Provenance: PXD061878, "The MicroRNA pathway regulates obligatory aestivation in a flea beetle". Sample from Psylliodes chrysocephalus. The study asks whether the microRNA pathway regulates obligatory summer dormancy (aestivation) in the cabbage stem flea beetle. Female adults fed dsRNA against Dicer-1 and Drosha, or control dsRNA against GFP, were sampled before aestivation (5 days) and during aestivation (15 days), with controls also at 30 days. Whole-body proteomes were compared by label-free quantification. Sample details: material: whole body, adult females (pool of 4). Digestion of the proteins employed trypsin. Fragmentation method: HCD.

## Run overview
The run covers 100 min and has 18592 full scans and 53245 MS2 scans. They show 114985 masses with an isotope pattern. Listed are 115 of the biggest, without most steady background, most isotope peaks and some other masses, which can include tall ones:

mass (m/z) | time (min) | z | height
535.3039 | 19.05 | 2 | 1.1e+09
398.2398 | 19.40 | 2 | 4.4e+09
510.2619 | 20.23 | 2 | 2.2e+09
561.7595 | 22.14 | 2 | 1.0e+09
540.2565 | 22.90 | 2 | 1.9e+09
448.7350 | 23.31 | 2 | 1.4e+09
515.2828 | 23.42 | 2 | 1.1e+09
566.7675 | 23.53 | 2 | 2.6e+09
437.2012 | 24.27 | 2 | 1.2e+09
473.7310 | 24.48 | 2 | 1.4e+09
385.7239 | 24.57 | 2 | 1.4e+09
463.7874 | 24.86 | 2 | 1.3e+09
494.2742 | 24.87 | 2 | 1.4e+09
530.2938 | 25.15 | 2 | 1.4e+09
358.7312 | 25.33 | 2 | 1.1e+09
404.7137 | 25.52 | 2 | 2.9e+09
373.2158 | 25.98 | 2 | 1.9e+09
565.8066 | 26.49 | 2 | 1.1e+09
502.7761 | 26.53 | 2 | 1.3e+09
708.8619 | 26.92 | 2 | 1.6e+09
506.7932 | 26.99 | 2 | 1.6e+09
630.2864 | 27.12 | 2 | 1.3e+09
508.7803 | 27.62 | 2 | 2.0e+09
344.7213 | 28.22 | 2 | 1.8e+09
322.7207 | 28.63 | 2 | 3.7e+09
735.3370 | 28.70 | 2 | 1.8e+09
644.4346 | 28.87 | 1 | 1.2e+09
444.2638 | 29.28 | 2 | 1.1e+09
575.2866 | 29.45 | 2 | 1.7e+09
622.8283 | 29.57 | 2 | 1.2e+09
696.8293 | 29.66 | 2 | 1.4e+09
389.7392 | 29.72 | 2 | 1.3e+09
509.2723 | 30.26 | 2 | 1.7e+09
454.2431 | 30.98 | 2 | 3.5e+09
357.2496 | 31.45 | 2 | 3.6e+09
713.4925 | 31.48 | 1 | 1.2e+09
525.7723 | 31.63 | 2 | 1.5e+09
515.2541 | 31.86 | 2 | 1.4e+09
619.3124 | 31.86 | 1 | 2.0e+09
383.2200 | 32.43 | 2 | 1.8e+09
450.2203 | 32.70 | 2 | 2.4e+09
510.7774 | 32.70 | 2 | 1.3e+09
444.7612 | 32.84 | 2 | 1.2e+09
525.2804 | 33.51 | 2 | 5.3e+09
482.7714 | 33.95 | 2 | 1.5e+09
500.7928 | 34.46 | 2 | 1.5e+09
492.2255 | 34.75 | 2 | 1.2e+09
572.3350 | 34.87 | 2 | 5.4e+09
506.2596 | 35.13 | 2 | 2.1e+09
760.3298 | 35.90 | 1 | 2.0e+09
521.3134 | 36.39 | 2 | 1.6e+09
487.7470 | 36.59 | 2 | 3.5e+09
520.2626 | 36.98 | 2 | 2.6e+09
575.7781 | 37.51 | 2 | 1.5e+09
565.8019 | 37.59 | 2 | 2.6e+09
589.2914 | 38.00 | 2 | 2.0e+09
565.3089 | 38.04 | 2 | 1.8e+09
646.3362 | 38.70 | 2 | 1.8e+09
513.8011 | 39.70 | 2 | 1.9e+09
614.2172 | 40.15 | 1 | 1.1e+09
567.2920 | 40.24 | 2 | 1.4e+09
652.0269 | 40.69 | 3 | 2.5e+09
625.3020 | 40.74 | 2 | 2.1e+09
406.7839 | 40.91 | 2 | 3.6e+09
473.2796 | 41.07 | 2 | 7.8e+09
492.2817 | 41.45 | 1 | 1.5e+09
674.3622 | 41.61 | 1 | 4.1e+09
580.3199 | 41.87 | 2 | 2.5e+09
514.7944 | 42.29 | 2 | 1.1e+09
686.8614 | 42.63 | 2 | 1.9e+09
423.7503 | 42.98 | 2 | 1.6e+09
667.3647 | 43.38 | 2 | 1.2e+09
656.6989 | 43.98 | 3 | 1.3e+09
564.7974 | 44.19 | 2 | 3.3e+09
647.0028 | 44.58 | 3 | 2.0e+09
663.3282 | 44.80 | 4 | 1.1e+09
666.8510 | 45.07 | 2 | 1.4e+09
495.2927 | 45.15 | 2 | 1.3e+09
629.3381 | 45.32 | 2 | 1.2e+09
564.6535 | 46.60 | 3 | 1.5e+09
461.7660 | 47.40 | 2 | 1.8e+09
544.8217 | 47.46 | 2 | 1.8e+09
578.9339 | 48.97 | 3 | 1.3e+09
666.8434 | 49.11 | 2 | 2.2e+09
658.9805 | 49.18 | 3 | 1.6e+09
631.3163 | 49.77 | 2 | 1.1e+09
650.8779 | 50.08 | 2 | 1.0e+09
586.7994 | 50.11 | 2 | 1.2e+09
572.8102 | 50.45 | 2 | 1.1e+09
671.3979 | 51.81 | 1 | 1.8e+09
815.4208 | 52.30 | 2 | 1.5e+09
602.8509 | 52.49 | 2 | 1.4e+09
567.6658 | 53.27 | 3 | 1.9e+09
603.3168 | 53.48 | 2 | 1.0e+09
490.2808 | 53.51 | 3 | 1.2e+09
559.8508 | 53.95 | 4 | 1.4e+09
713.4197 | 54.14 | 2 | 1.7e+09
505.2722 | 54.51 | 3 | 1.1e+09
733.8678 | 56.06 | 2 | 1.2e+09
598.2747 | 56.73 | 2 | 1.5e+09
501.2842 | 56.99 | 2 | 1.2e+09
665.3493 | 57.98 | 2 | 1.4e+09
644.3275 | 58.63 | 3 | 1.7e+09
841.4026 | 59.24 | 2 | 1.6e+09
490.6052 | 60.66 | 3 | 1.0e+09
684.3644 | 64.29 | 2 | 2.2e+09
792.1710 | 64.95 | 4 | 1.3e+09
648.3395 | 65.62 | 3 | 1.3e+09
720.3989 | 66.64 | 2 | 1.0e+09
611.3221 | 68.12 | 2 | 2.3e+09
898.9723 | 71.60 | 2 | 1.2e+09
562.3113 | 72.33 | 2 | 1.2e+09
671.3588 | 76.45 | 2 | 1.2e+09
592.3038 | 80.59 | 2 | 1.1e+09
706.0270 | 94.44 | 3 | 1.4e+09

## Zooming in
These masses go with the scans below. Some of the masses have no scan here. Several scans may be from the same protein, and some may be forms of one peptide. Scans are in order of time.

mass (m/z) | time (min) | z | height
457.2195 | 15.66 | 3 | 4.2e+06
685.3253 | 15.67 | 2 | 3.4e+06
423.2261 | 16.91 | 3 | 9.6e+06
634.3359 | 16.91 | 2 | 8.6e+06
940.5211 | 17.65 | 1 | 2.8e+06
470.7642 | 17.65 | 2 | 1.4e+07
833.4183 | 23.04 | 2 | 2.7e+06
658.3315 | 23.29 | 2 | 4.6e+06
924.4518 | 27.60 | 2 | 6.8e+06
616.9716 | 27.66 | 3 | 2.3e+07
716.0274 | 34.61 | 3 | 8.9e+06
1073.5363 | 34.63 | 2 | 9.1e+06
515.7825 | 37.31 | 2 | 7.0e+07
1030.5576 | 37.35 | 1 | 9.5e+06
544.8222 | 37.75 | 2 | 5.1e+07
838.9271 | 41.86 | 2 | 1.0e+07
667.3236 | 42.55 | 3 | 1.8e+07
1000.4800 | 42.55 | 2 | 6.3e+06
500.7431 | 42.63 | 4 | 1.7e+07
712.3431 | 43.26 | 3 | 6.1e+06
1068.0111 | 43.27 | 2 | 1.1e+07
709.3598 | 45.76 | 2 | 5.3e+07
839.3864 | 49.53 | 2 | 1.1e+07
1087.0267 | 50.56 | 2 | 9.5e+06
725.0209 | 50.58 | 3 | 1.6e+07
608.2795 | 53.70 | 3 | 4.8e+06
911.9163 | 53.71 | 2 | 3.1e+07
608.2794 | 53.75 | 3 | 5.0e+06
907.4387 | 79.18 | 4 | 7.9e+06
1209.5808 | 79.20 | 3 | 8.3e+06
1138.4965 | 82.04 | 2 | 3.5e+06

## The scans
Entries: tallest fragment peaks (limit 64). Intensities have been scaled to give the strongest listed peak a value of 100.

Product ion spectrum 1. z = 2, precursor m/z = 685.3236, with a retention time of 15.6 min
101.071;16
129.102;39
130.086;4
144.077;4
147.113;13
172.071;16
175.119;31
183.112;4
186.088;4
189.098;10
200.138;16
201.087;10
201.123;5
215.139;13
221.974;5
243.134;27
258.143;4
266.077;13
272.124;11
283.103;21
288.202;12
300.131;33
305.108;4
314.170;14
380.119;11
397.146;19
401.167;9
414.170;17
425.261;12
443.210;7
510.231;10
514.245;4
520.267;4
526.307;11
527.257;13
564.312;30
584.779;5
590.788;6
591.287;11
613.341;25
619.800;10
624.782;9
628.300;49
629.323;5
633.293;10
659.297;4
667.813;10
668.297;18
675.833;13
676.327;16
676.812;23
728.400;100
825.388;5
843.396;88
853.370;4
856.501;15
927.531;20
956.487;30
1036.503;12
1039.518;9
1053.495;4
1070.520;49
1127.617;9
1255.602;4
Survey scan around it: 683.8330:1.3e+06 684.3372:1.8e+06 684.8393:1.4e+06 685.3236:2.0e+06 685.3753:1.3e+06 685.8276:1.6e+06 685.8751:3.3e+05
ID: NGQNIDDSTHIR, probability 99%
Ions assigned:
175.119: y1
288.202: y2
425.261: y3
526.307: y4
613.341: y5
843.396: y7
956.487: y8
1070.520: y9
1255.602: y11
628.300: y11^2
172.071: b2
300.131: b3
414.170: b4
527.257: b5
825.388: y7-H2O
1053.495: y9-NH3
590.788: y10-H2O^2
283.103: b3-NH3
397.146: b4-NH3
510.231: b5-NH3
144.077: a2
676.327: precursor-H2O^2
676.812: precursor-NH3^2
186.088: internal GQ
101.071: imm. Q
Another precursor seems to contribute: IEAEAKPITNQR, 2+, precursor 685.37. Ions: b2 243.134, b3 314.170, b4 443.210, y6 728.400, y7 856.501, y8 927.531, y10 1127.617

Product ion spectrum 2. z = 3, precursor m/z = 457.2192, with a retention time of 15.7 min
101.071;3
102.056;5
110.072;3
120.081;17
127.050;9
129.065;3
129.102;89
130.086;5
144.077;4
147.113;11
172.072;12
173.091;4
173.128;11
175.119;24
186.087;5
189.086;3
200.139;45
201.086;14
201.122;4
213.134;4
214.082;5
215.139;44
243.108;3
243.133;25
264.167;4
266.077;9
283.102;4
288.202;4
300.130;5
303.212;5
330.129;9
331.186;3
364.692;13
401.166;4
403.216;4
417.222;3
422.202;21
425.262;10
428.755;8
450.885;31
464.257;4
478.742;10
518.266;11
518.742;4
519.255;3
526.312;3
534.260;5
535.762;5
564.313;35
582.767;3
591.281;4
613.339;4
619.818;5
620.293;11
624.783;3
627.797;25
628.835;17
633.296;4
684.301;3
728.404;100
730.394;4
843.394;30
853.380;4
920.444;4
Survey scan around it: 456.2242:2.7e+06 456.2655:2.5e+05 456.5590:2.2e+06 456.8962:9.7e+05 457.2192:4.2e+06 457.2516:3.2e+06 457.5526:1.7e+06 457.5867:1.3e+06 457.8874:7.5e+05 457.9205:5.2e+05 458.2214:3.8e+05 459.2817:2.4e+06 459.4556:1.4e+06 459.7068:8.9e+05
The same neutral mass as scan 1, in a different charge state and at about the same time. Recurring here: that scan's b2, b3, y1, y2, y3, y4, y5 and y7.
ID: NGQNIDDSTHIR, probability 99%
Ions assigned:
175.119: y1
288.202: y2
425.262: y3
213.134: y3^2
526.312: y4
613.339: y5
364.692: y6^2
843.394: y7
422.202: y7^2
478.742: y8^2
535.762: y9^2
172.072: b2
300.130: b3
591.281: y10-NH3^2
283.102: b3-NH3
144.077: a2
101.071: imm. Q
110.072: imm. H

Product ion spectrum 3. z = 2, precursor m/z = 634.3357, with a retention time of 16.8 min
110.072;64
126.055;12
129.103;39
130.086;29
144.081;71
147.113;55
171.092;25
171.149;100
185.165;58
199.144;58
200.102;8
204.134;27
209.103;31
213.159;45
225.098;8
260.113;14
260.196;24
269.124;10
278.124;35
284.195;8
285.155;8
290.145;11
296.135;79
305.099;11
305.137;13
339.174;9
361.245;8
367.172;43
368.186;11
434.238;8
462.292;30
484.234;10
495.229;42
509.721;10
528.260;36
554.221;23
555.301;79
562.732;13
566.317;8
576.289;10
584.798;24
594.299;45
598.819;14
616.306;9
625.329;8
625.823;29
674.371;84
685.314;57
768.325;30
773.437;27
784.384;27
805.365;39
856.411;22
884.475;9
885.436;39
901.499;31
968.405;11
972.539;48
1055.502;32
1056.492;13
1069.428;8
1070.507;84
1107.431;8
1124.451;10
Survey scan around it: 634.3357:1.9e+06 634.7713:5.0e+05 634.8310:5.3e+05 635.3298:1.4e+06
ID: ASHAQVPDTTLK, probability 99%
Ions assigned:
147.113: y1
260.196: y2
361.245: y3
462.292: y4
674.371: y6
773.437: y7
901.499: y8
972.539: y9
555.301: y10^2
598.819: y11^2
296.135: b3
367.172: b4
495.229: b5
594.299: b6
129.103: y1-H2O
130.086: y1-NH3
884.475: y8-NH3
278.124: b3-H2O
576.289: b6-H2O
625.329: precursor-H2O^2
625.823: precursor-NH3^2
200.102: internal AQ
209.103: internal HA
225.098: internal SH
110.072: imm. H
Another precursor seems to contribute: VVGQTVGGSSSYK, 2+, precursor 634.83. Ions: b2 199.144, y7 685.314, y8 784.384, y9 885.436, y11 1070.507

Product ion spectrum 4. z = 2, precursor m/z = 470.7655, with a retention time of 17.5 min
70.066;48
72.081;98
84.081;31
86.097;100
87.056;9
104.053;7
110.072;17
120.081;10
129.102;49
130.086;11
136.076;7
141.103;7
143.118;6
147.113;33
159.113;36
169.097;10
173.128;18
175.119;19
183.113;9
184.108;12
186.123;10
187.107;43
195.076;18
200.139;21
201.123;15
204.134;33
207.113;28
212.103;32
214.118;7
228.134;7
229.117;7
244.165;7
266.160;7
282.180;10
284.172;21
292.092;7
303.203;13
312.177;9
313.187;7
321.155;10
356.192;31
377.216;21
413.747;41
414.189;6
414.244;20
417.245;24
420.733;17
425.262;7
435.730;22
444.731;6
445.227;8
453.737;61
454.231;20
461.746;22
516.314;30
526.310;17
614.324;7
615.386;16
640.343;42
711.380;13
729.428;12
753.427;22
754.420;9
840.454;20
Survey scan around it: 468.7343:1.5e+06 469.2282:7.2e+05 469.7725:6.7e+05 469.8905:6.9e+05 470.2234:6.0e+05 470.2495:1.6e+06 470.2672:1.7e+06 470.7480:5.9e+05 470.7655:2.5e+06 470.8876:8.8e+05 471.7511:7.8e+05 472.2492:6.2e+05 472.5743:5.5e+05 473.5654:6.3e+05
ID: NPNVVNVGK, probability 99%
Ions assigned:
147.113: y1
204.134: y2
303.203: y3
417.245: y4
516.314: y5
615.386: y6
729.428: y7
413.747: y8^2
212.103: b2
129.102: y1-H2O
130.086: y1-NH3
186.123: y2-H2O
187.107: y2-NH3
195.076: b2-NH3
87.056: a1
184.108: a2
313.187: internal NVV
70.066: imm. P
72.081: imm. V
84.081: imm. K-NH3

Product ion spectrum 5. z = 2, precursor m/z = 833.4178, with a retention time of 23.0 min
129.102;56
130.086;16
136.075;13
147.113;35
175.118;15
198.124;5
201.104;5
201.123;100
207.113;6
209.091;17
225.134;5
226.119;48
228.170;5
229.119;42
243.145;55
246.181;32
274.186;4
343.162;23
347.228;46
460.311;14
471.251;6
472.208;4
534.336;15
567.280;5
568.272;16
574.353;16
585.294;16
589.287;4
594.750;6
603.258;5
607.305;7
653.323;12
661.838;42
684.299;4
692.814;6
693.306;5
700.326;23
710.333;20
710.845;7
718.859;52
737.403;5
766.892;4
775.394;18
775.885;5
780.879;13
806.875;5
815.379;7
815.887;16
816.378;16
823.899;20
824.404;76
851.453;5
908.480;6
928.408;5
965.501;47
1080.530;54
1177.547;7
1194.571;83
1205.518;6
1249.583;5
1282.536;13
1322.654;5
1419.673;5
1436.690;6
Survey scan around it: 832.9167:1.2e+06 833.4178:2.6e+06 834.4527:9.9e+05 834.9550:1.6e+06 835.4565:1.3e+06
ID: DINKNDGGNYNLTVK as its M+1 isotope, probability 99%
Ions assigned:
147.113: y1
246.181: y2
347.228: y3
460.311: y4
574.353: y5
851.453: y7
908.480: y8
965.501: y9
1080.530: y10
1194.571: y11
1322.654: y12
661.838: y12^2
1436.690: y13
718.859: y13^2
775.394: y14^2
229.119: b2
343.162: b3
471.251: b4
585.294: b5
700.326: b6
928.408: b9
1205.518: b11
603.258: b11^2
1419.673: b13
710.333: b13^2
129.102: y1-H2O
130.086: y1-NH3
228.170: y2-H2O
1177.547: y11-NH3
589.287: y11-NH3^2
653.323: y12-NH3^2
766.892: y14-NH3^2
567.280: b5-H2O
568.272: b5-NH3
594.750: b11-NH3^2
201.123: a2
823.899: precursor-H2O^2
824.404: precursor-NH3^2
243.145: internal NK
136.075: imm. Y

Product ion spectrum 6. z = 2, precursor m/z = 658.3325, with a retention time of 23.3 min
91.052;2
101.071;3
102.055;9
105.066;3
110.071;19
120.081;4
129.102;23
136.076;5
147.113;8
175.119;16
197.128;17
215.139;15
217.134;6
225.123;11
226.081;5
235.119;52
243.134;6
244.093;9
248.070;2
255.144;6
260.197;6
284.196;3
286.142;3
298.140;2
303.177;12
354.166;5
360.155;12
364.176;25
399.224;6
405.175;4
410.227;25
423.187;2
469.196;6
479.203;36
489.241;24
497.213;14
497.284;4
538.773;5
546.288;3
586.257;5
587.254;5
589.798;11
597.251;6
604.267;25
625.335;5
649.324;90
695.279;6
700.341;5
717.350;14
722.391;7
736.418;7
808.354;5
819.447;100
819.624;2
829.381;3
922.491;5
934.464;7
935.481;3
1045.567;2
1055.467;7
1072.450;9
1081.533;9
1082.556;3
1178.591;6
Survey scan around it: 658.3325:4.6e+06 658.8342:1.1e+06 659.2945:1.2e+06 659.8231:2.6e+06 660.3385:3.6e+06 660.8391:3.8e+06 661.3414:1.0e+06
ID: HPFDPPGAPGAPR, probability 99%
Ions assigned:
175.119: y1
497.284: y5
625.335: y7
722.391: y8
819.447: y9
410.227: y9^2
934.464: y10
1081.533: y11
1178.591: y12
589.798: y12^2
235.119: b2
497.213: b4
255.144: y2-NH3
364.176: b3-H2O
479.203: b4-H2O
649.324: precursor-H2O^2
360.155: internal PFD
110.071: imm. H
120.081: imm. F

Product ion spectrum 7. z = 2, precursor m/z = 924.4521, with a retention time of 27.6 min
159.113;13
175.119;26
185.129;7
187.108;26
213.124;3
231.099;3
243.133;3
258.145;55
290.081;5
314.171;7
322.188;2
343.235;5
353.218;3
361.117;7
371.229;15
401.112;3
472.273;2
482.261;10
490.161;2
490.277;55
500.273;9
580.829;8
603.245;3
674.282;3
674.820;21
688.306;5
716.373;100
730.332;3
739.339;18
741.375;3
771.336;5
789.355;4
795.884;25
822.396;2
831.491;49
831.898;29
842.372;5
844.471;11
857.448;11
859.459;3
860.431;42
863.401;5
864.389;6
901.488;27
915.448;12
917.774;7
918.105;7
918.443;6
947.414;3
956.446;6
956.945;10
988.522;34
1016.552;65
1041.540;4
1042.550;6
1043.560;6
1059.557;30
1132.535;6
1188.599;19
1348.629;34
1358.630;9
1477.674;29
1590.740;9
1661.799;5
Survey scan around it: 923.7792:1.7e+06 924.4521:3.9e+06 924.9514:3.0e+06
ID: SVALEC[Carbamidomethyl]EASGKPEPAFR, probability 99%
Ions assigned:
175.119: y1
322.188: y2
490.277: y4
716.373: y6
844.471: y7
901.488: y8
988.522: y9
1059.557: y10
1188.599: y11
1348.629: y12
674.820: y12^2
1477.674: y13
739.339: y13^2
795.884: y14^2
1661.799: y15
187.108: b2
258.145: b3
371.229: b4
500.273: b5
947.414: b9
1132.535: b11
1358.630: b13
1041.540: y10-H2O
730.332: y13-H2O^2
822.396: y15-H2O^2
353.218: b4-H2O
482.261: b5-H2O
771.336: b7-H2O
842.372: b8-H2O
159.113: a2
343.235: a4
472.273: a5
915.448: precursor-H2O^2
185.129: internal AL
243.133: internal LE
290.081: internal EC[Carbamidomethyl]
314.171: internal ALE
361.117: internal C[Carbamidomethyl]EA
490.161: internal EC[Carbamidomethyl]EA

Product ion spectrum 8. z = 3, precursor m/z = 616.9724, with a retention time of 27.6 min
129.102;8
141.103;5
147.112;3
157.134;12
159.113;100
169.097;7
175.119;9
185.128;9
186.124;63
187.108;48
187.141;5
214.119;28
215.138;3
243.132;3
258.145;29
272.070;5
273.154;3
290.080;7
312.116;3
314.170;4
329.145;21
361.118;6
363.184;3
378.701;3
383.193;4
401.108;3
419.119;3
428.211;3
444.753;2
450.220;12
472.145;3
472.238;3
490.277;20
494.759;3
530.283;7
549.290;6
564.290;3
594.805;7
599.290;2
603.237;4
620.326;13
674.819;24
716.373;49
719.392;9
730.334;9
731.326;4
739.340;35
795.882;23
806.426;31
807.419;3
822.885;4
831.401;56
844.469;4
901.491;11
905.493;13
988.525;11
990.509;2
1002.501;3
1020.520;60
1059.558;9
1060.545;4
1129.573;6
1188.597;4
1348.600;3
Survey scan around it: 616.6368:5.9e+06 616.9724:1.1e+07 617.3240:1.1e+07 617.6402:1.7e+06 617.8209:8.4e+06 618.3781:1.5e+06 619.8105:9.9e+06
ID: SVALEC[Carbamidomethyl]EASGKPEPAFR as its M+1 isotope, probability 99%
Ions assigned:
175.119: y1
490.277: y4
716.373: y6
844.469: y7
901.491: y8
988.525: y9
1059.558: y10
530.283: y10^2
1188.597: y11
594.805: y11^2
674.819: y12^2
739.340: y13^2
795.882: y14^2
831.401: y15^2
187.108: b2
258.145: b3
730.334: y13-H2O^2
822.885: y15-NH3^2
169.097: b2-H2O
159.113: a2
157.134: internal AL-CO
185.128: internal AL
186.124: internal GK
215.138: internal LE-CO
243.132: internal LE
272.070: internal EC[Carbamidomethyl]-H2O
273.154: internal SGK
290.080: internal EC[Carbamidomethyl]
314.170: internal ALE
361.118: internal C[Carbamidomethyl]EA

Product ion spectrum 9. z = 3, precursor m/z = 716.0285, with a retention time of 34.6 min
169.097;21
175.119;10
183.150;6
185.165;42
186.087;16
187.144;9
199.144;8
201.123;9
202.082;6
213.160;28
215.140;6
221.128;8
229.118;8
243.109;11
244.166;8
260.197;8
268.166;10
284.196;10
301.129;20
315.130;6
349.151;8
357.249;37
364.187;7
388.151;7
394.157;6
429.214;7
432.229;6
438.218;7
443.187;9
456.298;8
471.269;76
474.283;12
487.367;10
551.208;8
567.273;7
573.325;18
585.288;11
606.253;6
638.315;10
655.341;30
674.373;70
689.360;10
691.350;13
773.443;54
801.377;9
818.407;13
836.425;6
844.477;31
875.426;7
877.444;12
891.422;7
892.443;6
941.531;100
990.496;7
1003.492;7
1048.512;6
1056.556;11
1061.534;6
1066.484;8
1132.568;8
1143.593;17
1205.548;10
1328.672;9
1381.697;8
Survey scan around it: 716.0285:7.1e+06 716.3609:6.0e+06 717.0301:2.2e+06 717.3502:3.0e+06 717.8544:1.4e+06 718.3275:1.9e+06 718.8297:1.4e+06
ID: VIAENQYGQSDPAVTSEPIK, probability 99%
Ions assigned:
260.197: y2
357.249: y3
573.325: y5
674.373: y6
773.443: y7
844.477: y8
941.531: y9
471.269: y9^2
1056.556: y10
1143.593: y11
1328.672: y13
213.160: b2
284.196: b3
655.341: b6
818.407: b7
875.426: b8
1003.492: b9
1205.548: b11
638.315: b6-NH3
801.377: b7-NH3
185.165: a2
169.097: internal PA
186.087: internal GQ
201.123: internal VT
243.109: internal NQ
268.166: internal PAV
315.130: internal AEN
349.151: internal QYG
443.187: internal AENQ
585.288: internal PAVTSE

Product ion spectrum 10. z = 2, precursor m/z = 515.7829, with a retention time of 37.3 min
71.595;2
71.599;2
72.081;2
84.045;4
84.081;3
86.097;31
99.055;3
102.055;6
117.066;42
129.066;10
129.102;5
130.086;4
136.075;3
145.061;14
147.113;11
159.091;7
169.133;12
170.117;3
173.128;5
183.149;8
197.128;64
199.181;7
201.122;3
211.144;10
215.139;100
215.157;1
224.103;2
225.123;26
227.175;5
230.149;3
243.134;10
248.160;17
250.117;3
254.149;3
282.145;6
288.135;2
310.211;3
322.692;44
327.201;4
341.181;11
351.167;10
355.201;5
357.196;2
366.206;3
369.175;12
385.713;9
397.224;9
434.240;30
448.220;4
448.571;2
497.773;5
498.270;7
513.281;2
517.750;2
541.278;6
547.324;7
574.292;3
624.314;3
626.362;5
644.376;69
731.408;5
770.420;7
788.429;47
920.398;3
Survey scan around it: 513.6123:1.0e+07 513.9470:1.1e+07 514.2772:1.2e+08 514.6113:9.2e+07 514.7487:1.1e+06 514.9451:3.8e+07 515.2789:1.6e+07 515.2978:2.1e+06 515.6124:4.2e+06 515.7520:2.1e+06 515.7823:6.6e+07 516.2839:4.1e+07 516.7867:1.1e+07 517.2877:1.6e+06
ID: EIGSPLWTK, probability 99%
Ions assigned:
147.113: y1
248.160: y2
434.240: y3
547.324: y4
644.376: y5
322.692: y5^2
731.408: y6
366.206: y6^2
788.429: y7
243.134: b2
129.102: y1-H2O
130.086: y1-NH3
230.149: y2-H2O
626.362: y5-H2O
770.420: y7-H2O
385.713: y7-H2O^2
225.123: b2-H2O
282.145: b3-H2O
369.175: b4-H2O
102.055: a1
215.139: a2
117.066: internal GS-CO
145.061: internal GS
183.149: internal PL-CO
211.144: internal PL
288.135: internal WT
397.224: internal PLW
498.270: internal PLWT
84.045: imm. E-H2O
84.081: imm. K-NH3
86.097: imm. L/I
159.091: imm. W

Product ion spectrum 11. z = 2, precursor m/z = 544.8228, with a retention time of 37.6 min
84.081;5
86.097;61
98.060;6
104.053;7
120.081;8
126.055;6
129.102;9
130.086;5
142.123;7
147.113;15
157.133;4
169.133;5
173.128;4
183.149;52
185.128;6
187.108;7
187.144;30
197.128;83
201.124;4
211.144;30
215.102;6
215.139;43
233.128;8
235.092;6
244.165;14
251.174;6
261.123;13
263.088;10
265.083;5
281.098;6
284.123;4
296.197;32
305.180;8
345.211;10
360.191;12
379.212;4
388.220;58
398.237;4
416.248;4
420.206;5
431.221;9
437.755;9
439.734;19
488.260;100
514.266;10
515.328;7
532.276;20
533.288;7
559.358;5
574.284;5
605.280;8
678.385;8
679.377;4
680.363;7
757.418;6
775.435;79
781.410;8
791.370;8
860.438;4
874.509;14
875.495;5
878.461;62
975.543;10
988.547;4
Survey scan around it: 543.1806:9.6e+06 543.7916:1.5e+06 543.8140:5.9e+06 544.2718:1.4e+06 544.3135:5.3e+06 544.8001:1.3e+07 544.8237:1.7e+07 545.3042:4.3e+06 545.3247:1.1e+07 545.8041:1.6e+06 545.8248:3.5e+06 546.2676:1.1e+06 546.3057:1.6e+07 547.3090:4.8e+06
ID: ITVPYVATPK, probability 99%
Ions assigned:
147.113: y1
244.165: y2
345.211: y3
416.248: y4
678.385: y6
775.435: y7
388.220: y7^2
874.509: y8
437.755: y8^2
975.543: y9
215.139: b2
129.102: y1-H2O
130.086: y1-NH3
398.237: y4-H2O
757.418: y7-H2O
379.212: y7-H2O^2
197.128: b2-H2O
296.197: b3-H2O
187.144: a2
173.128: internal TV-CO
201.124: internal TV
233.128: internal PY-CO
261.123: internal PY
360.191: internal VPY
532.276: internal PYVAT
84.081: imm. K-NH3
86.097: imm. L/I

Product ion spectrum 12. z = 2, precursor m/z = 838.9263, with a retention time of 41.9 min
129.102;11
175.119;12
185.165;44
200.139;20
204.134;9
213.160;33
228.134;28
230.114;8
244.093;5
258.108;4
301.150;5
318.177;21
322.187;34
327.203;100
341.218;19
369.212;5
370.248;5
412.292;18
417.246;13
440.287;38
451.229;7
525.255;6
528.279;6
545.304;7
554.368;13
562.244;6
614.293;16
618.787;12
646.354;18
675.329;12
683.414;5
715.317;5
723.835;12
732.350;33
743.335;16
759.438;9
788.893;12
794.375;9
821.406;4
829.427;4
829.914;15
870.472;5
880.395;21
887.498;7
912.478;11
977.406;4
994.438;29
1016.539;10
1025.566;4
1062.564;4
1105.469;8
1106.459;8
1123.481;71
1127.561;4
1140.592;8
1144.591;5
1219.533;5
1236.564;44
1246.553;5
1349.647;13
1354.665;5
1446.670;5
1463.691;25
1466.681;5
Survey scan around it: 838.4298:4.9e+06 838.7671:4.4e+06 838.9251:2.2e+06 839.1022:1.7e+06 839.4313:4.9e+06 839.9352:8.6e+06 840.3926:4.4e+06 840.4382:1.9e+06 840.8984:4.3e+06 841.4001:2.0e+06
ID: VINLIENHEYEFR as its M+1 isotope, probability 99%
Ions assigned:
175.119: y1
322.187: y2
451.229: y3
614.293: y4
743.335: y5
880.395: y6
994.438: y7
1123.481: y8
562.244: y8^2
1236.564: y9
618.787: y9^2
1349.647: y10
675.329: y10^2
1463.691: y11
732.350: y11^2
788.893: y12^2
213.160: b2
327.203: b3
440.287: b4
1062.564: b9
1354.665: b11
977.406: y7-NH3
1105.469: y8-H2O
1106.459: y8-NH3
1219.533: y9-NH3
1446.670: y11-NH3
723.835: y11-NH3^2
185.165: a2
412.292: a4
829.427: precursor-H2O^2
829.914: precursor-NH3^2
200.139: internal IN-CO
228.134: internal IN
244.093: internal EN
341.218: internal INL

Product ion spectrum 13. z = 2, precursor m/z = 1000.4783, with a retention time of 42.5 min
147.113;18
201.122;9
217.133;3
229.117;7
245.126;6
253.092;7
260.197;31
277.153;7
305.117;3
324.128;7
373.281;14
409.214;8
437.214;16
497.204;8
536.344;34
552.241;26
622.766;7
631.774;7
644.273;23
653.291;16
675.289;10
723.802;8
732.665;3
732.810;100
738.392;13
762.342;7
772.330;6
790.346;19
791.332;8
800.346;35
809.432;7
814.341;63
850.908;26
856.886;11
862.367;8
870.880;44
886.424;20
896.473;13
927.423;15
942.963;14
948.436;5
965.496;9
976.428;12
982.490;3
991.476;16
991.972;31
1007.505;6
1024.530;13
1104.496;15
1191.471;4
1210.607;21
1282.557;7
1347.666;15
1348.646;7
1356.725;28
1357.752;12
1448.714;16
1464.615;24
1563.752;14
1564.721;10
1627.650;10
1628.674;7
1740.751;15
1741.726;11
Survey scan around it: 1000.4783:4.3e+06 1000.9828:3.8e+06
ID: DIAHDTHWQSASDYLIK, probability 99%
Ions assigned:
147.113: y1
260.197: y2
373.281: y3
536.344: y4
809.432: y7
896.473: y8
1024.530: y9
1210.607: y10
1347.666: y11
1448.714: y12
1563.752: y13
850.908: y14^2
886.424: y15^2
942.963: y16^2
229.117: b2
437.214: b4
552.241: b5
653.291: b6
790.346: b7
976.428: b8
1104.496: b9
631.774: b11^2
675.289: b12^2
1464.615: b13
732.810: b13^2
814.341: b14^2
1740.751: b15
870.880: b15^2
927.423: b16^2
1007.505: y9-NH3
772.330: b7-H2O
723.802: b13-H2O^2
862.367: b15-NH3^2
201.122: a2
948.436: a8
991.476: precursor-H2O^2
991.972: precursor-NH3^2
253.092: internal HD
277.153: internal YL
324.128: internal AHD

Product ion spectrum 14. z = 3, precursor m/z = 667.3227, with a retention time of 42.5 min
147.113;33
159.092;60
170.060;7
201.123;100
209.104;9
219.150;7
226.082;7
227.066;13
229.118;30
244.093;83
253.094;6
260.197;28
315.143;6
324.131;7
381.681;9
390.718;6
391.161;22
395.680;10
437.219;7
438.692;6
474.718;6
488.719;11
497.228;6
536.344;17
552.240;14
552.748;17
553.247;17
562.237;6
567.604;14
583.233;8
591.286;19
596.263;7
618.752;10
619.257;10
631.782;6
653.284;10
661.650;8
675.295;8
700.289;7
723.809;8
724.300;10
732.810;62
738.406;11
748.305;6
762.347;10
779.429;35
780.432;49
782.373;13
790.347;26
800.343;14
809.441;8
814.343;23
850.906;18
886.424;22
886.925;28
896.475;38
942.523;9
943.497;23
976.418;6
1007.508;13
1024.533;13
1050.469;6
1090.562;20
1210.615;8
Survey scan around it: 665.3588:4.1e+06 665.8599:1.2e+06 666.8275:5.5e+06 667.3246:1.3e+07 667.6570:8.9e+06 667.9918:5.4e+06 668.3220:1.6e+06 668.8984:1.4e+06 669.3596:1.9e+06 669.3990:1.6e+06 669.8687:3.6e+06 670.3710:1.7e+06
The same neutral mass as scan 13, in a different charge state and at about the same time. The peaks in common include that scan's y2, y4, y7, y8, y9, y10, y14^2 and y15^2.
ID: DIAHDTHWQSASDYLIK, probability 99%
Ions assigned:
147.113: y1
260.197: y2
536.344: y4
738.406: y6
809.441: y7
896.475: y8
1024.533: y9
1210.615: y10
782.373: y13^2
850.906: y14^2
567.604: y14^3
886.424: y15^2
591.286: y15^3
229.118: b2
437.219: b4
552.240: b5
653.284: b6
790.347: b7
395.680: b7^2
488.719: b8^2
552.748: b9^2
596.263: b10^2
631.782: b11^2
675.295: b12^2
732.810: b13^2
814.343: b14^2
1007.508: y9-NH3
723.809: b13-H2O^2
724.300: b13-NH3^2
201.123: a2
661.650: precursor-NH3^3
209.104: internal AH
253.094: internal HD
315.143: internal WQ
324.131: internal AHD
159.092: imm. W
553.247: b9^2+i
886.925: y15^2+i

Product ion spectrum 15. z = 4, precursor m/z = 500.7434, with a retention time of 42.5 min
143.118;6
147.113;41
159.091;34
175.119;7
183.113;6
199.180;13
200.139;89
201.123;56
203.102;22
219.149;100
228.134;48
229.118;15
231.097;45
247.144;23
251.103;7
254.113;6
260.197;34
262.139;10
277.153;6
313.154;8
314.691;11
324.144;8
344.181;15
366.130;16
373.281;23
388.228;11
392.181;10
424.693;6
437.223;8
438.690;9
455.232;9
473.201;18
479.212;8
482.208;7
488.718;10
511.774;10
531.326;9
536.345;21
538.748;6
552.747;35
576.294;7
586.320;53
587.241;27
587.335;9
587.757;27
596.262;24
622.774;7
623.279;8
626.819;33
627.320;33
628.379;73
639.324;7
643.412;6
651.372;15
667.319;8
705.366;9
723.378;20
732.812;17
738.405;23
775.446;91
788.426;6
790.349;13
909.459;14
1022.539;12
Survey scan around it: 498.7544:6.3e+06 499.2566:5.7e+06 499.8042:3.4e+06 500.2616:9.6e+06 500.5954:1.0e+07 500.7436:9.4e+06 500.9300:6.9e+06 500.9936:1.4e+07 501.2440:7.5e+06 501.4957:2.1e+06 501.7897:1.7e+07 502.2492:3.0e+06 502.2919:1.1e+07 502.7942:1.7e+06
Same neutral mass as scan 14, in a different charge state and at about the same time. Shared peaks include that scan's b8^2, b9^2, b10^2, b13^2, y1, y2, y4 and y6.
ID: DIAHDTHWQSASDYLIK, probability 99%
Ions assigned:
147.113: y1
260.197: y2
373.281: y3
536.345: y4
651.372: y5
738.405: y6
229.118: b2
790.349: b7
488.718: b8^2
552.747: b9^2
596.262: b10^2
732.812: b13^2
622.774: b11-H2O^2
201.123: a2
667.319: precursor^3
366.130: internal SDY
392.181: internal DYL
479.212: internal SDYL
159.091: imm. W
623.279: b11-H2O^2+i
Another precursor seems to contribute: FVTEIWHPNIDK, 3+, precursor 500.26. Ions: b2 247.144, y2 262.139, y5 586.320, y6 723.378, y7 909.459, y8 1022.539

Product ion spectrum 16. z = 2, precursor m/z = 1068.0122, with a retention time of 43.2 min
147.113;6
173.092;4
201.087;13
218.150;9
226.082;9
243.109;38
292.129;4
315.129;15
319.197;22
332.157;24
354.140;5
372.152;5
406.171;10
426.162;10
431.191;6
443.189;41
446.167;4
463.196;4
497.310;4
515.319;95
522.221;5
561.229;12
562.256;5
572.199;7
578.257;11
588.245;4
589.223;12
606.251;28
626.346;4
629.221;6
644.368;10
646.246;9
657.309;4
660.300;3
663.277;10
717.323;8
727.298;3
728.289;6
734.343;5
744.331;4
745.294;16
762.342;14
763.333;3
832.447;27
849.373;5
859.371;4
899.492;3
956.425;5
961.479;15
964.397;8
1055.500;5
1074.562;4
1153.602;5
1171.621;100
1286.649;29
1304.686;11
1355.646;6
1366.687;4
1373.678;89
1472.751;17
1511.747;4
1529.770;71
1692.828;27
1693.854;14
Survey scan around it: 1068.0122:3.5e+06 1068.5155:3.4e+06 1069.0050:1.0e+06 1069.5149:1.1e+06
ID: AENQYGVSDPLESTEPVTAK, probability 99%
Ions assigned:
147.113: y1
218.150: y2
319.197: y3
515.319: y5
832.447: y8
961.479: y9
1074.562: y10
1171.621: y11
1286.649: y12
1373.678: y13
1472.751: y14
1529.770: y15
1692.828: y16
201.087: b2
315.129: b3
443.189: b4
606.251: b5
663.277: b6
762.342: b7
849.373: b8
964.397: b9
497.310: y5-H2O
626.346: y6-H2O
1153.602: y11-H2O
1511.747: y15-H2O
426.162: b4-NH3
588.245: b5-H2O
589.223: b5-NH3
646.246: b6-NH3
744.331: b7-H2O
173.092: a2
578.257: a5
734.343: a7
243.109: internal NQ
292.129: internal QY
354.140: internal ENQ-H2O
372.152: internal ENQ
406.171: internal NQY
463.196: internal NQYG
657.309: internal PLESTE

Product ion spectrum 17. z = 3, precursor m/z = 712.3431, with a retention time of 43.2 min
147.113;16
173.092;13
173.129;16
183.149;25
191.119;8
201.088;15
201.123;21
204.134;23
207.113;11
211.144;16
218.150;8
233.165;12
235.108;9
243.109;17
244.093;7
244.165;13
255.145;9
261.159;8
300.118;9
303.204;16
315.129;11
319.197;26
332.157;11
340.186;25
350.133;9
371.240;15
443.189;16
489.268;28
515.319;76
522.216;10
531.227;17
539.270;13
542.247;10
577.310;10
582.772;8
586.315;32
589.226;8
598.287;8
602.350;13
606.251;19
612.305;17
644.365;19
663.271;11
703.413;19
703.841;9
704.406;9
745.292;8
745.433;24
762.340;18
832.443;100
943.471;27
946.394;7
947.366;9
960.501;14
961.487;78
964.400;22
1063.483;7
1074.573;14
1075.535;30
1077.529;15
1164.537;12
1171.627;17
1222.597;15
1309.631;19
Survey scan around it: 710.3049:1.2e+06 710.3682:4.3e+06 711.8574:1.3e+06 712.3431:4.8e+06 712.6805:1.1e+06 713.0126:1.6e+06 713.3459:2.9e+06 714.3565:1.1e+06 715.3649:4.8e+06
Same neutral mass as scan 16, at another charge and at about the same time. Shared peaks include scan 16's y1, y2, y3, y5, y8, y9, y10 and y11.
ID: AENQYGVSDPLESTEPVTAK, probability 99%
Ions assigned:
147.113: y1
218.150: y2
319.197: y3
515.319: y5
644.365: y6
832.443: y8
961.487: y9
1074.573: y10
1171.627: y11
586.315: y11^2
201.088: b2
315.129: b3
443.189: b4
606.251: b5
663.271: b6
762.340: b7
964.400: b9
201.123: y2-NH3
943.471: y9-H2O
577.310: y11-H2O^2
589.226: b5-NH3
946.394: b9-H2O
947.366: b9-NH3
173.092: a2
183.149: internal PL-CO
211.144: internal PL
243.109: internal NQ
244.093: internal EN
300.118: internal SDP
340.186: internal PLE

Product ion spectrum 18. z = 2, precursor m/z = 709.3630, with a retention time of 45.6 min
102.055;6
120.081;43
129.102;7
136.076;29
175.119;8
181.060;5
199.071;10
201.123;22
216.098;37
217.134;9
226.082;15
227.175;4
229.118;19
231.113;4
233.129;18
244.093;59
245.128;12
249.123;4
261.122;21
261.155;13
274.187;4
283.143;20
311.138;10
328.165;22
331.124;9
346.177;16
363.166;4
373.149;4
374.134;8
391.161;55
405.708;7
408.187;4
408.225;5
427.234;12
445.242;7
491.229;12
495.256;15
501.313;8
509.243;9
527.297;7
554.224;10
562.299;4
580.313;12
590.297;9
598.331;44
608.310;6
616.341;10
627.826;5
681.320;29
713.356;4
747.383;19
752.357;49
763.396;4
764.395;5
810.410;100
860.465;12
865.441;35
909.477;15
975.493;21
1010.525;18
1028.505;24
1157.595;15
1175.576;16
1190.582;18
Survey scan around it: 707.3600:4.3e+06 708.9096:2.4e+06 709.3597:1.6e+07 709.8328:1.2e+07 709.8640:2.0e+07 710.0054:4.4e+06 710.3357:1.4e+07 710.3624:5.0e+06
ID: YPFTVPDAPSAPR, probability 99%
Ions assigned:
175.119: y1
527.297: y5
598.331: y6
713.356: y7
810.410: y8
405.708: y8^2
909.477: y9
1010.525: y10
1157.595: y11
627.826: y12^2
261.122: b2
408.187: b3
509.243: b4
608.310: b5
580.313: y6-H2O
491.229: b4-H2O
590.297: b5-H2O
233.129: a2
328.165: internal PFT-H2O
346.177: internal PFT
445.242: internal PFTV
120.081: imm. F
136.076: imm. Y
Another precursor seems to contribute: NEFYIAGESFGGK, 2+, precursor 709.84. Ions: b2 244.093, y3 261.155, b3 391.161, y4 408.225, y5 495.256, b4 554.224, y7 681.320, y8 752.357, y9 865.441, y10 1028.505, y11 1175.576

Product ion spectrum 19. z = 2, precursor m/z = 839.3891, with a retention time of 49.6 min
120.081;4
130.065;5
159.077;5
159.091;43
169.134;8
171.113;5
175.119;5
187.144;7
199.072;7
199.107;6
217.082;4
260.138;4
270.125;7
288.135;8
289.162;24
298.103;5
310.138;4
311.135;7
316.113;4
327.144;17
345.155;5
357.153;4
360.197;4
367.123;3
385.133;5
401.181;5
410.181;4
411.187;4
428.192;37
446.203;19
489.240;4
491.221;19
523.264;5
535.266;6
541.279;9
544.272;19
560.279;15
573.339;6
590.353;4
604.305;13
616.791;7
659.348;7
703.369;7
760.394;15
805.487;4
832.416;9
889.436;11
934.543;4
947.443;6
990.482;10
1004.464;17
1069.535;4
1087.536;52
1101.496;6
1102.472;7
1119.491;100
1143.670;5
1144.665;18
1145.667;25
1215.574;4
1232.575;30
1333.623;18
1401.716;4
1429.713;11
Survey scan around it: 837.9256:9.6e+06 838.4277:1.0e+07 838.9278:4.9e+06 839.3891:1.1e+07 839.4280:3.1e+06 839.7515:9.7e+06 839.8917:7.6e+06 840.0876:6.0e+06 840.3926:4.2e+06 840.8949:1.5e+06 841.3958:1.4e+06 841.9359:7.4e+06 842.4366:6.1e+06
ID: ASWTIN[Deamidated]GDEVISDNR, probability 99%
Ions assigned:
175.119: y1
289.162: y2
491.221: y4
604.305: y5
703.369: y6
832.416: y7
947.443: y8
1004.464: y9
1119.491: y10
1232.575: y11
616.791: y11^2
1333.623: y12
159.077: b2
345.155: b3
446.203: b4
1102.472: y10-NH3
327.144: b3-H2O
428.192: b4-H2O
541.279: b5-H2O
260.138: internal WT-CO
270.125: internal WT-H2O
288.135: internal WT
159.091: imm. W

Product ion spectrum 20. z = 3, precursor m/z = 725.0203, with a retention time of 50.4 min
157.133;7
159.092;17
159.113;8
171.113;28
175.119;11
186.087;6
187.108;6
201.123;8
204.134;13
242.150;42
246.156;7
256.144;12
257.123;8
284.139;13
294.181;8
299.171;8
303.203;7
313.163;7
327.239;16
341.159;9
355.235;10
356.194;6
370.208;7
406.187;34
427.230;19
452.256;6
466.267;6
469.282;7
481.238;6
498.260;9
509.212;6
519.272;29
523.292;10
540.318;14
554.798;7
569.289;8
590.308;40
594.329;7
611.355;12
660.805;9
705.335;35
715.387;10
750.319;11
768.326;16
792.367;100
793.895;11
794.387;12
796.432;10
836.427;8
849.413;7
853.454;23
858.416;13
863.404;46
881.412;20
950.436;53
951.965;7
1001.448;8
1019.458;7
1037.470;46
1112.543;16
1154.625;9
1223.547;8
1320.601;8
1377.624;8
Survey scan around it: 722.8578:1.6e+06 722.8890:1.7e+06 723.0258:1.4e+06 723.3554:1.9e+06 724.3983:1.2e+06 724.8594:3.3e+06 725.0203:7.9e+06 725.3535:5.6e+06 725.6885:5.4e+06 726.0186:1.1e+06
ID: VAAINAAGQGPWSSASDAIC[Carbamidomethyl]AR, probability 99%
Ions assigned:
175.119: y1
246.156: y2
406.187: y3
519.272: y4
590.308: y5
705.335: y6
792.367: y7
863.404: y8
950.436: y9
1037.470: y10
1223.547: y11
1320.601: y12
660.805: y12^2
1377.624: y13
171.113: b2
242.150: b3
355.235: b4
469.282: b5
540.318: b6
611.355: b7
796.432: b9
853.454: b10
1019.458: y10-H2O
523.292: b6-NH3
594.329: b7-NH3
836.427: b10-NH3
327.239: a4
186.087: internal NA
256.144: internal PW-CO
257.123: internal NAA
284.139: internal PW
299.171: internal AIN
341.159: internal GPW
370.208: internal AAIN
159.092: imm. W

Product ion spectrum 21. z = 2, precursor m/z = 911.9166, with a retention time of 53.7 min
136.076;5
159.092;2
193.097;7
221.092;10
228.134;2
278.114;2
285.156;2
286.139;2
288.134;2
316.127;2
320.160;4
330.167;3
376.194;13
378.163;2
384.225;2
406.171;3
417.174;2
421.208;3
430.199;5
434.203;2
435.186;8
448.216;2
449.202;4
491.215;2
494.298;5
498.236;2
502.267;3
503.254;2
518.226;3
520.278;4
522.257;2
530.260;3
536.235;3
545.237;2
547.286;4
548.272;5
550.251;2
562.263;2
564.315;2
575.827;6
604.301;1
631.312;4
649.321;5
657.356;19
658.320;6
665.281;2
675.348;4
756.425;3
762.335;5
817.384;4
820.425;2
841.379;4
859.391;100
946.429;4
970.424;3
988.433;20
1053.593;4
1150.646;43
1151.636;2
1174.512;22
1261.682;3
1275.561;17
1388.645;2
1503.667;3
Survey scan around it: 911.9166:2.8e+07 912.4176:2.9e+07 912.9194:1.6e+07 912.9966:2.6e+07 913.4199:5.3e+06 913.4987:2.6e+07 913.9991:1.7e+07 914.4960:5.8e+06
ID: GYVDLTWEPPSSDGGSR, probability 99%
Ions assigned:
376.194: y4
665.281: y7
762.335: y8
859.391: y9
430.199: y9^2
988.433: y10
1174.512: y11
1275.561: y12
1388.645: y13
1503.667: y14
221.092: b2
320.160: b3
435.186: b4
548.272: b5
649.321: b6
841.379: y9-H2O
970.424: y10-H2O
417.174: b4-H2O
530.260: b5-H2O
631.312: b6-H2O
817.384: b7-H2O
946.429: b8-H2O
193.097: a2
520.278: a5
288.134: internal TW
316.127: internal WE
330.167: internal DLT
378.163: internal YVD
136.076: imm. Y
159.092: imm. W

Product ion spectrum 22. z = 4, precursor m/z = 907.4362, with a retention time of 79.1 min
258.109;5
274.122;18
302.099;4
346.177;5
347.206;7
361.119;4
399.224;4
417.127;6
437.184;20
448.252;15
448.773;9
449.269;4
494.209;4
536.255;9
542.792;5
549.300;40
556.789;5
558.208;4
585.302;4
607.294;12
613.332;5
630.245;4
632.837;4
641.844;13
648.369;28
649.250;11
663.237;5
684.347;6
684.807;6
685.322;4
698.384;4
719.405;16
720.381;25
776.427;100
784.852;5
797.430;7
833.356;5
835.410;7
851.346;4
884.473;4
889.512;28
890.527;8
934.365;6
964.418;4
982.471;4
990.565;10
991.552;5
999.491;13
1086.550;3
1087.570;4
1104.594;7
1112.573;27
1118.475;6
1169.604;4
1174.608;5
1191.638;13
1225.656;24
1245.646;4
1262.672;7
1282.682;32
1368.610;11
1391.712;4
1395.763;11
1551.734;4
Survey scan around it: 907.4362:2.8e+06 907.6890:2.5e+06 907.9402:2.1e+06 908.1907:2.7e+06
ID: GGTAFLHISDLLGIDEGDYTC[Carbamidomethyl]EASNTLGAVTTTAR, probability 99%
Ions assigned:
347.206: y3
448.252: y4
549.300: y5
648.369: y6
719.405: y7
776.427: y8
889.512: y9
990.565: y10
1104.594: y11
1191.638: y12
1262.672: y13
1391.712: y14
1551.734: y15
684.347: b7
797.430: b8
399.224: b8^2
884.473: b9
999.491: b10
1112.573: b11
556.789: b11^2
1225.656: b12
613.332: b12^2
1282.682: b13
641.844: b13^2
1395.763: b14
698.384: b14^2
1087.570: y11-NH3
1174.608: y12-NH3
1245.646: y13-NH3
632.837: b13-H2O^2
302.099: internal DEG
361.119: internal C[Carbamidomethyl]EA
417.127: internal DEGD

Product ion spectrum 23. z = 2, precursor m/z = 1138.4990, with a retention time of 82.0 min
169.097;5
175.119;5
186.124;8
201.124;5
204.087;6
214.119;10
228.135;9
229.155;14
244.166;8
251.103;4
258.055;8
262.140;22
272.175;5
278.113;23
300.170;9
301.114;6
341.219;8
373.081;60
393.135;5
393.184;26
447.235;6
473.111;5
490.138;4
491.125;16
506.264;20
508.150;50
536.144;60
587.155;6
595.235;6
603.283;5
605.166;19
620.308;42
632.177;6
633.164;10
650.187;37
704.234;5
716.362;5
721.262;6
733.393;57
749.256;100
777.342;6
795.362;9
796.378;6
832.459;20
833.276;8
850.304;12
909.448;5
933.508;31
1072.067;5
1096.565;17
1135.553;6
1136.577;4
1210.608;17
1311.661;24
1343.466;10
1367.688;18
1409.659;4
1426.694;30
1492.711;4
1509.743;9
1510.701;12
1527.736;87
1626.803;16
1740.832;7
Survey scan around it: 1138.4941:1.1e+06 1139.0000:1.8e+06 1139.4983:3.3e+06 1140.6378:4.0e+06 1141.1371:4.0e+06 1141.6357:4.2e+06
ID: C[Carbamidomethyl]N[Ammonia-loss]DYNVTDTNYTVLNLMDK, probability 75%
Ions assigned:
262.140: y2
393.184: y3
506.264: y4
620.308: y5
733.393: y6
832.459: y7
933.508: y8
1096.565: y9
1210.608: y10
1311.661: y11
1426.694: y12
1527.736: y13
1626.803: y14
1740.832: y15
258.055: b2
373.081: b3
536.144: b4
650.187: b5
749.256: b6
850.304: b7
603.283: y5-NH3
716.362: y6-NH3
1409.659: y12-NH3
1510.701: y13-NH3
632.177: b5-H2O
633.164: b5-NH3
833.276: b7-NH3
508.150: a4
721.262: a6
186.124: internal NV-CO
201.124: internal VT
214.119: internal NV
228.135: internal LN
278.113: internal YN
341.219: internal LNL

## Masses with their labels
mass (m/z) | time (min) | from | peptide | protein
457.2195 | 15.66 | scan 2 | NGQNIDDSTHIR | non-specific serine/threonine protein kinase (A0A9P0CR31)
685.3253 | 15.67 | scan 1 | NGQNIDDSTHIR | non-specific serine/threonine protein kinase (A0A9P0CR31)
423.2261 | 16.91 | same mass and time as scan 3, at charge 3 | ASHAQVPDTTLK | non-specific serine/threonine protein kinase (A0A9P0CR31)
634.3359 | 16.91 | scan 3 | ASHAQVPDTTLK | non-specific serine/threonine protein kinase (A0A9P0CR31)
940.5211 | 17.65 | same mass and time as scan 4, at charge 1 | NPNVVNVGK | non-specific serine/threonine protein kinase (A0A9P0CR31)
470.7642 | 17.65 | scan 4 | NPNVVNVGK | non-specific serine/threonine protein kinase (A0A9P0CR31)
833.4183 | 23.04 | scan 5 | DINKNDGGNYNLTVK as its M+1 isotope | non-specific serine/threonine protein kinase (A0A9P0CR31)
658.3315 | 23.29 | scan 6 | HPFDPPGAPGAPR | non-specific serine/threonine protein kinase (A0A9P0CR31)
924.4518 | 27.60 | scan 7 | SVALEC[Carbamidomethyl]EASGKPEPAFR | non-specific serine/threonine protein kinase (A0A9P0CR31)
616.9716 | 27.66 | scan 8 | SVALEC[Carbamidomethyl]EASGKPEPAFR as its M+1 isotope | non-specific serine/threonine protein kinase (A0A9P0CR31)
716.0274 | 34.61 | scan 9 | VIAENQYGQSDPAVTSEPIK | non-specific serine/threonine protein kinase (A0A9P0CR31)
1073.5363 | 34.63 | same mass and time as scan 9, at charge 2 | VIAENQYGQSDPAVTSEPIK | non-specific serine/threonine protein kinase (A0A9P0CR31)
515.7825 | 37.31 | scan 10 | EIGSPLWTK | non-specific serine/threonine protein kinase (A0A9P0CR31)
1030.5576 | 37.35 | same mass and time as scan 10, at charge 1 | EIGSPLWTK | non-specific serine/threonine protein kinase (A0A9P0CR31)
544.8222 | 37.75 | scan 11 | ITVPYVATPK | non-specific serine/threonine protein kinase (A0A9P0CR31)
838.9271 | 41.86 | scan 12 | VINLIENHEYEFR as its M+1 isotope | non-specific serine/threonine protein kinase (A0A9P0CR31)
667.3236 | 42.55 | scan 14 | DIAHDTHWQSASDYLIK | non-specific serine/threonine protein kinase (A0A9P0CR31)
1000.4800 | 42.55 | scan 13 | DIAHDTHWQSASDYLIK | non-specific serine/threonine protein kinase (A0A9P0CR31)
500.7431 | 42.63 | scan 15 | DIAHDTHWQSASDYLIK | non-specific serine/threonine protein kinase (A0A9P0CR31)
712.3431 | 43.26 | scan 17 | AENQYGVSDPLESTEPVTAK | non-specific serine/threonine protein kinase (A0A9P0CR31)
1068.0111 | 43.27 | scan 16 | AENQYGVSDPLESTEPVTAK | non-specific serine/threonine protein kinase (A0A9P0CR31)
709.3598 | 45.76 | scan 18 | YPFTVPDAPSAPR | non-specific serine/threonine protein kinase (A0A9P0CR31)
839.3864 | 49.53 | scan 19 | ASWTIN[Deamidated]GDEVISDNR | non-specific serine/threonine protein kinase (A0A9P0CR31)
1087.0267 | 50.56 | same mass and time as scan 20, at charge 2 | VAAINAAGQGPWSSASDAIC[Carbamidomethyl]AR | non-specific serine/threonine protein kinase (A0A9P0CR31)
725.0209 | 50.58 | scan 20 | VAAINAAGQGPWSSASDAIC[Carbamidomethyl]AR | non-specific serine/threonine protein kinase (A0A9P0CR31)
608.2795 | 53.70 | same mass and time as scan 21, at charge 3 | GYVDLTWEPPSSDGGSR | non-specific serine/threonine protein kinase (A0A9P0CR31)
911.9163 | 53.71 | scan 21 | GYVDLTWEPPSSDGGSR | non-specific serine/threonine protein kinase (A0A9P0CR31)
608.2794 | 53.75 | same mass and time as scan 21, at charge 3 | GYVDLTWEPPSSDGGSR | non-specific serine/threonine protein kinase (A0A9P0CR31)
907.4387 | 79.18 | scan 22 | GGTAFLHISDLLGIDEGDYTC[Carbamidomethyl]EASNTLGAVTTTAR | non-specific serine/threonine protein kinase (A0A9P0CR31)
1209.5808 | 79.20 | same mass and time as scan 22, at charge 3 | GGTAFLHISDLLGIDEGDYTC[Carbamidomethyl]EASNTLGAVTTTAR | non-specific serine/threonine protein kinase (A0A9P0CR31)
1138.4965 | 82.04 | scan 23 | C[Carbamidomethyl]N[Ammonia-loss]DYNVTDTNYTVLNLMDK (uncertain) | non-specific serine/threonine protein kinase (A0A9P0CR31), if the peptide is right

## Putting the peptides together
- Scans 1, 2, 3, 4, 5, 6, 7, 8, 9, 10, 11, 12, 13, 14, 15, 16, 17, 18, 19, 20, 21 and 22: 17 peptides of non-specific serine/threonine protein kinase (PSYICH_LOCUS4557, A0A9P0CR31). These scans cover residues 6685-6704, 6707-6719, 6761-6807, 6834-6843, 6846-6860, 6983-7015, 7048-7064, 7115-7140, 7150-7158, 7229-7245, 7265-7299, 7342-7353 and 7367-7381 of its 8904 residues. Scan 23 may belong here too.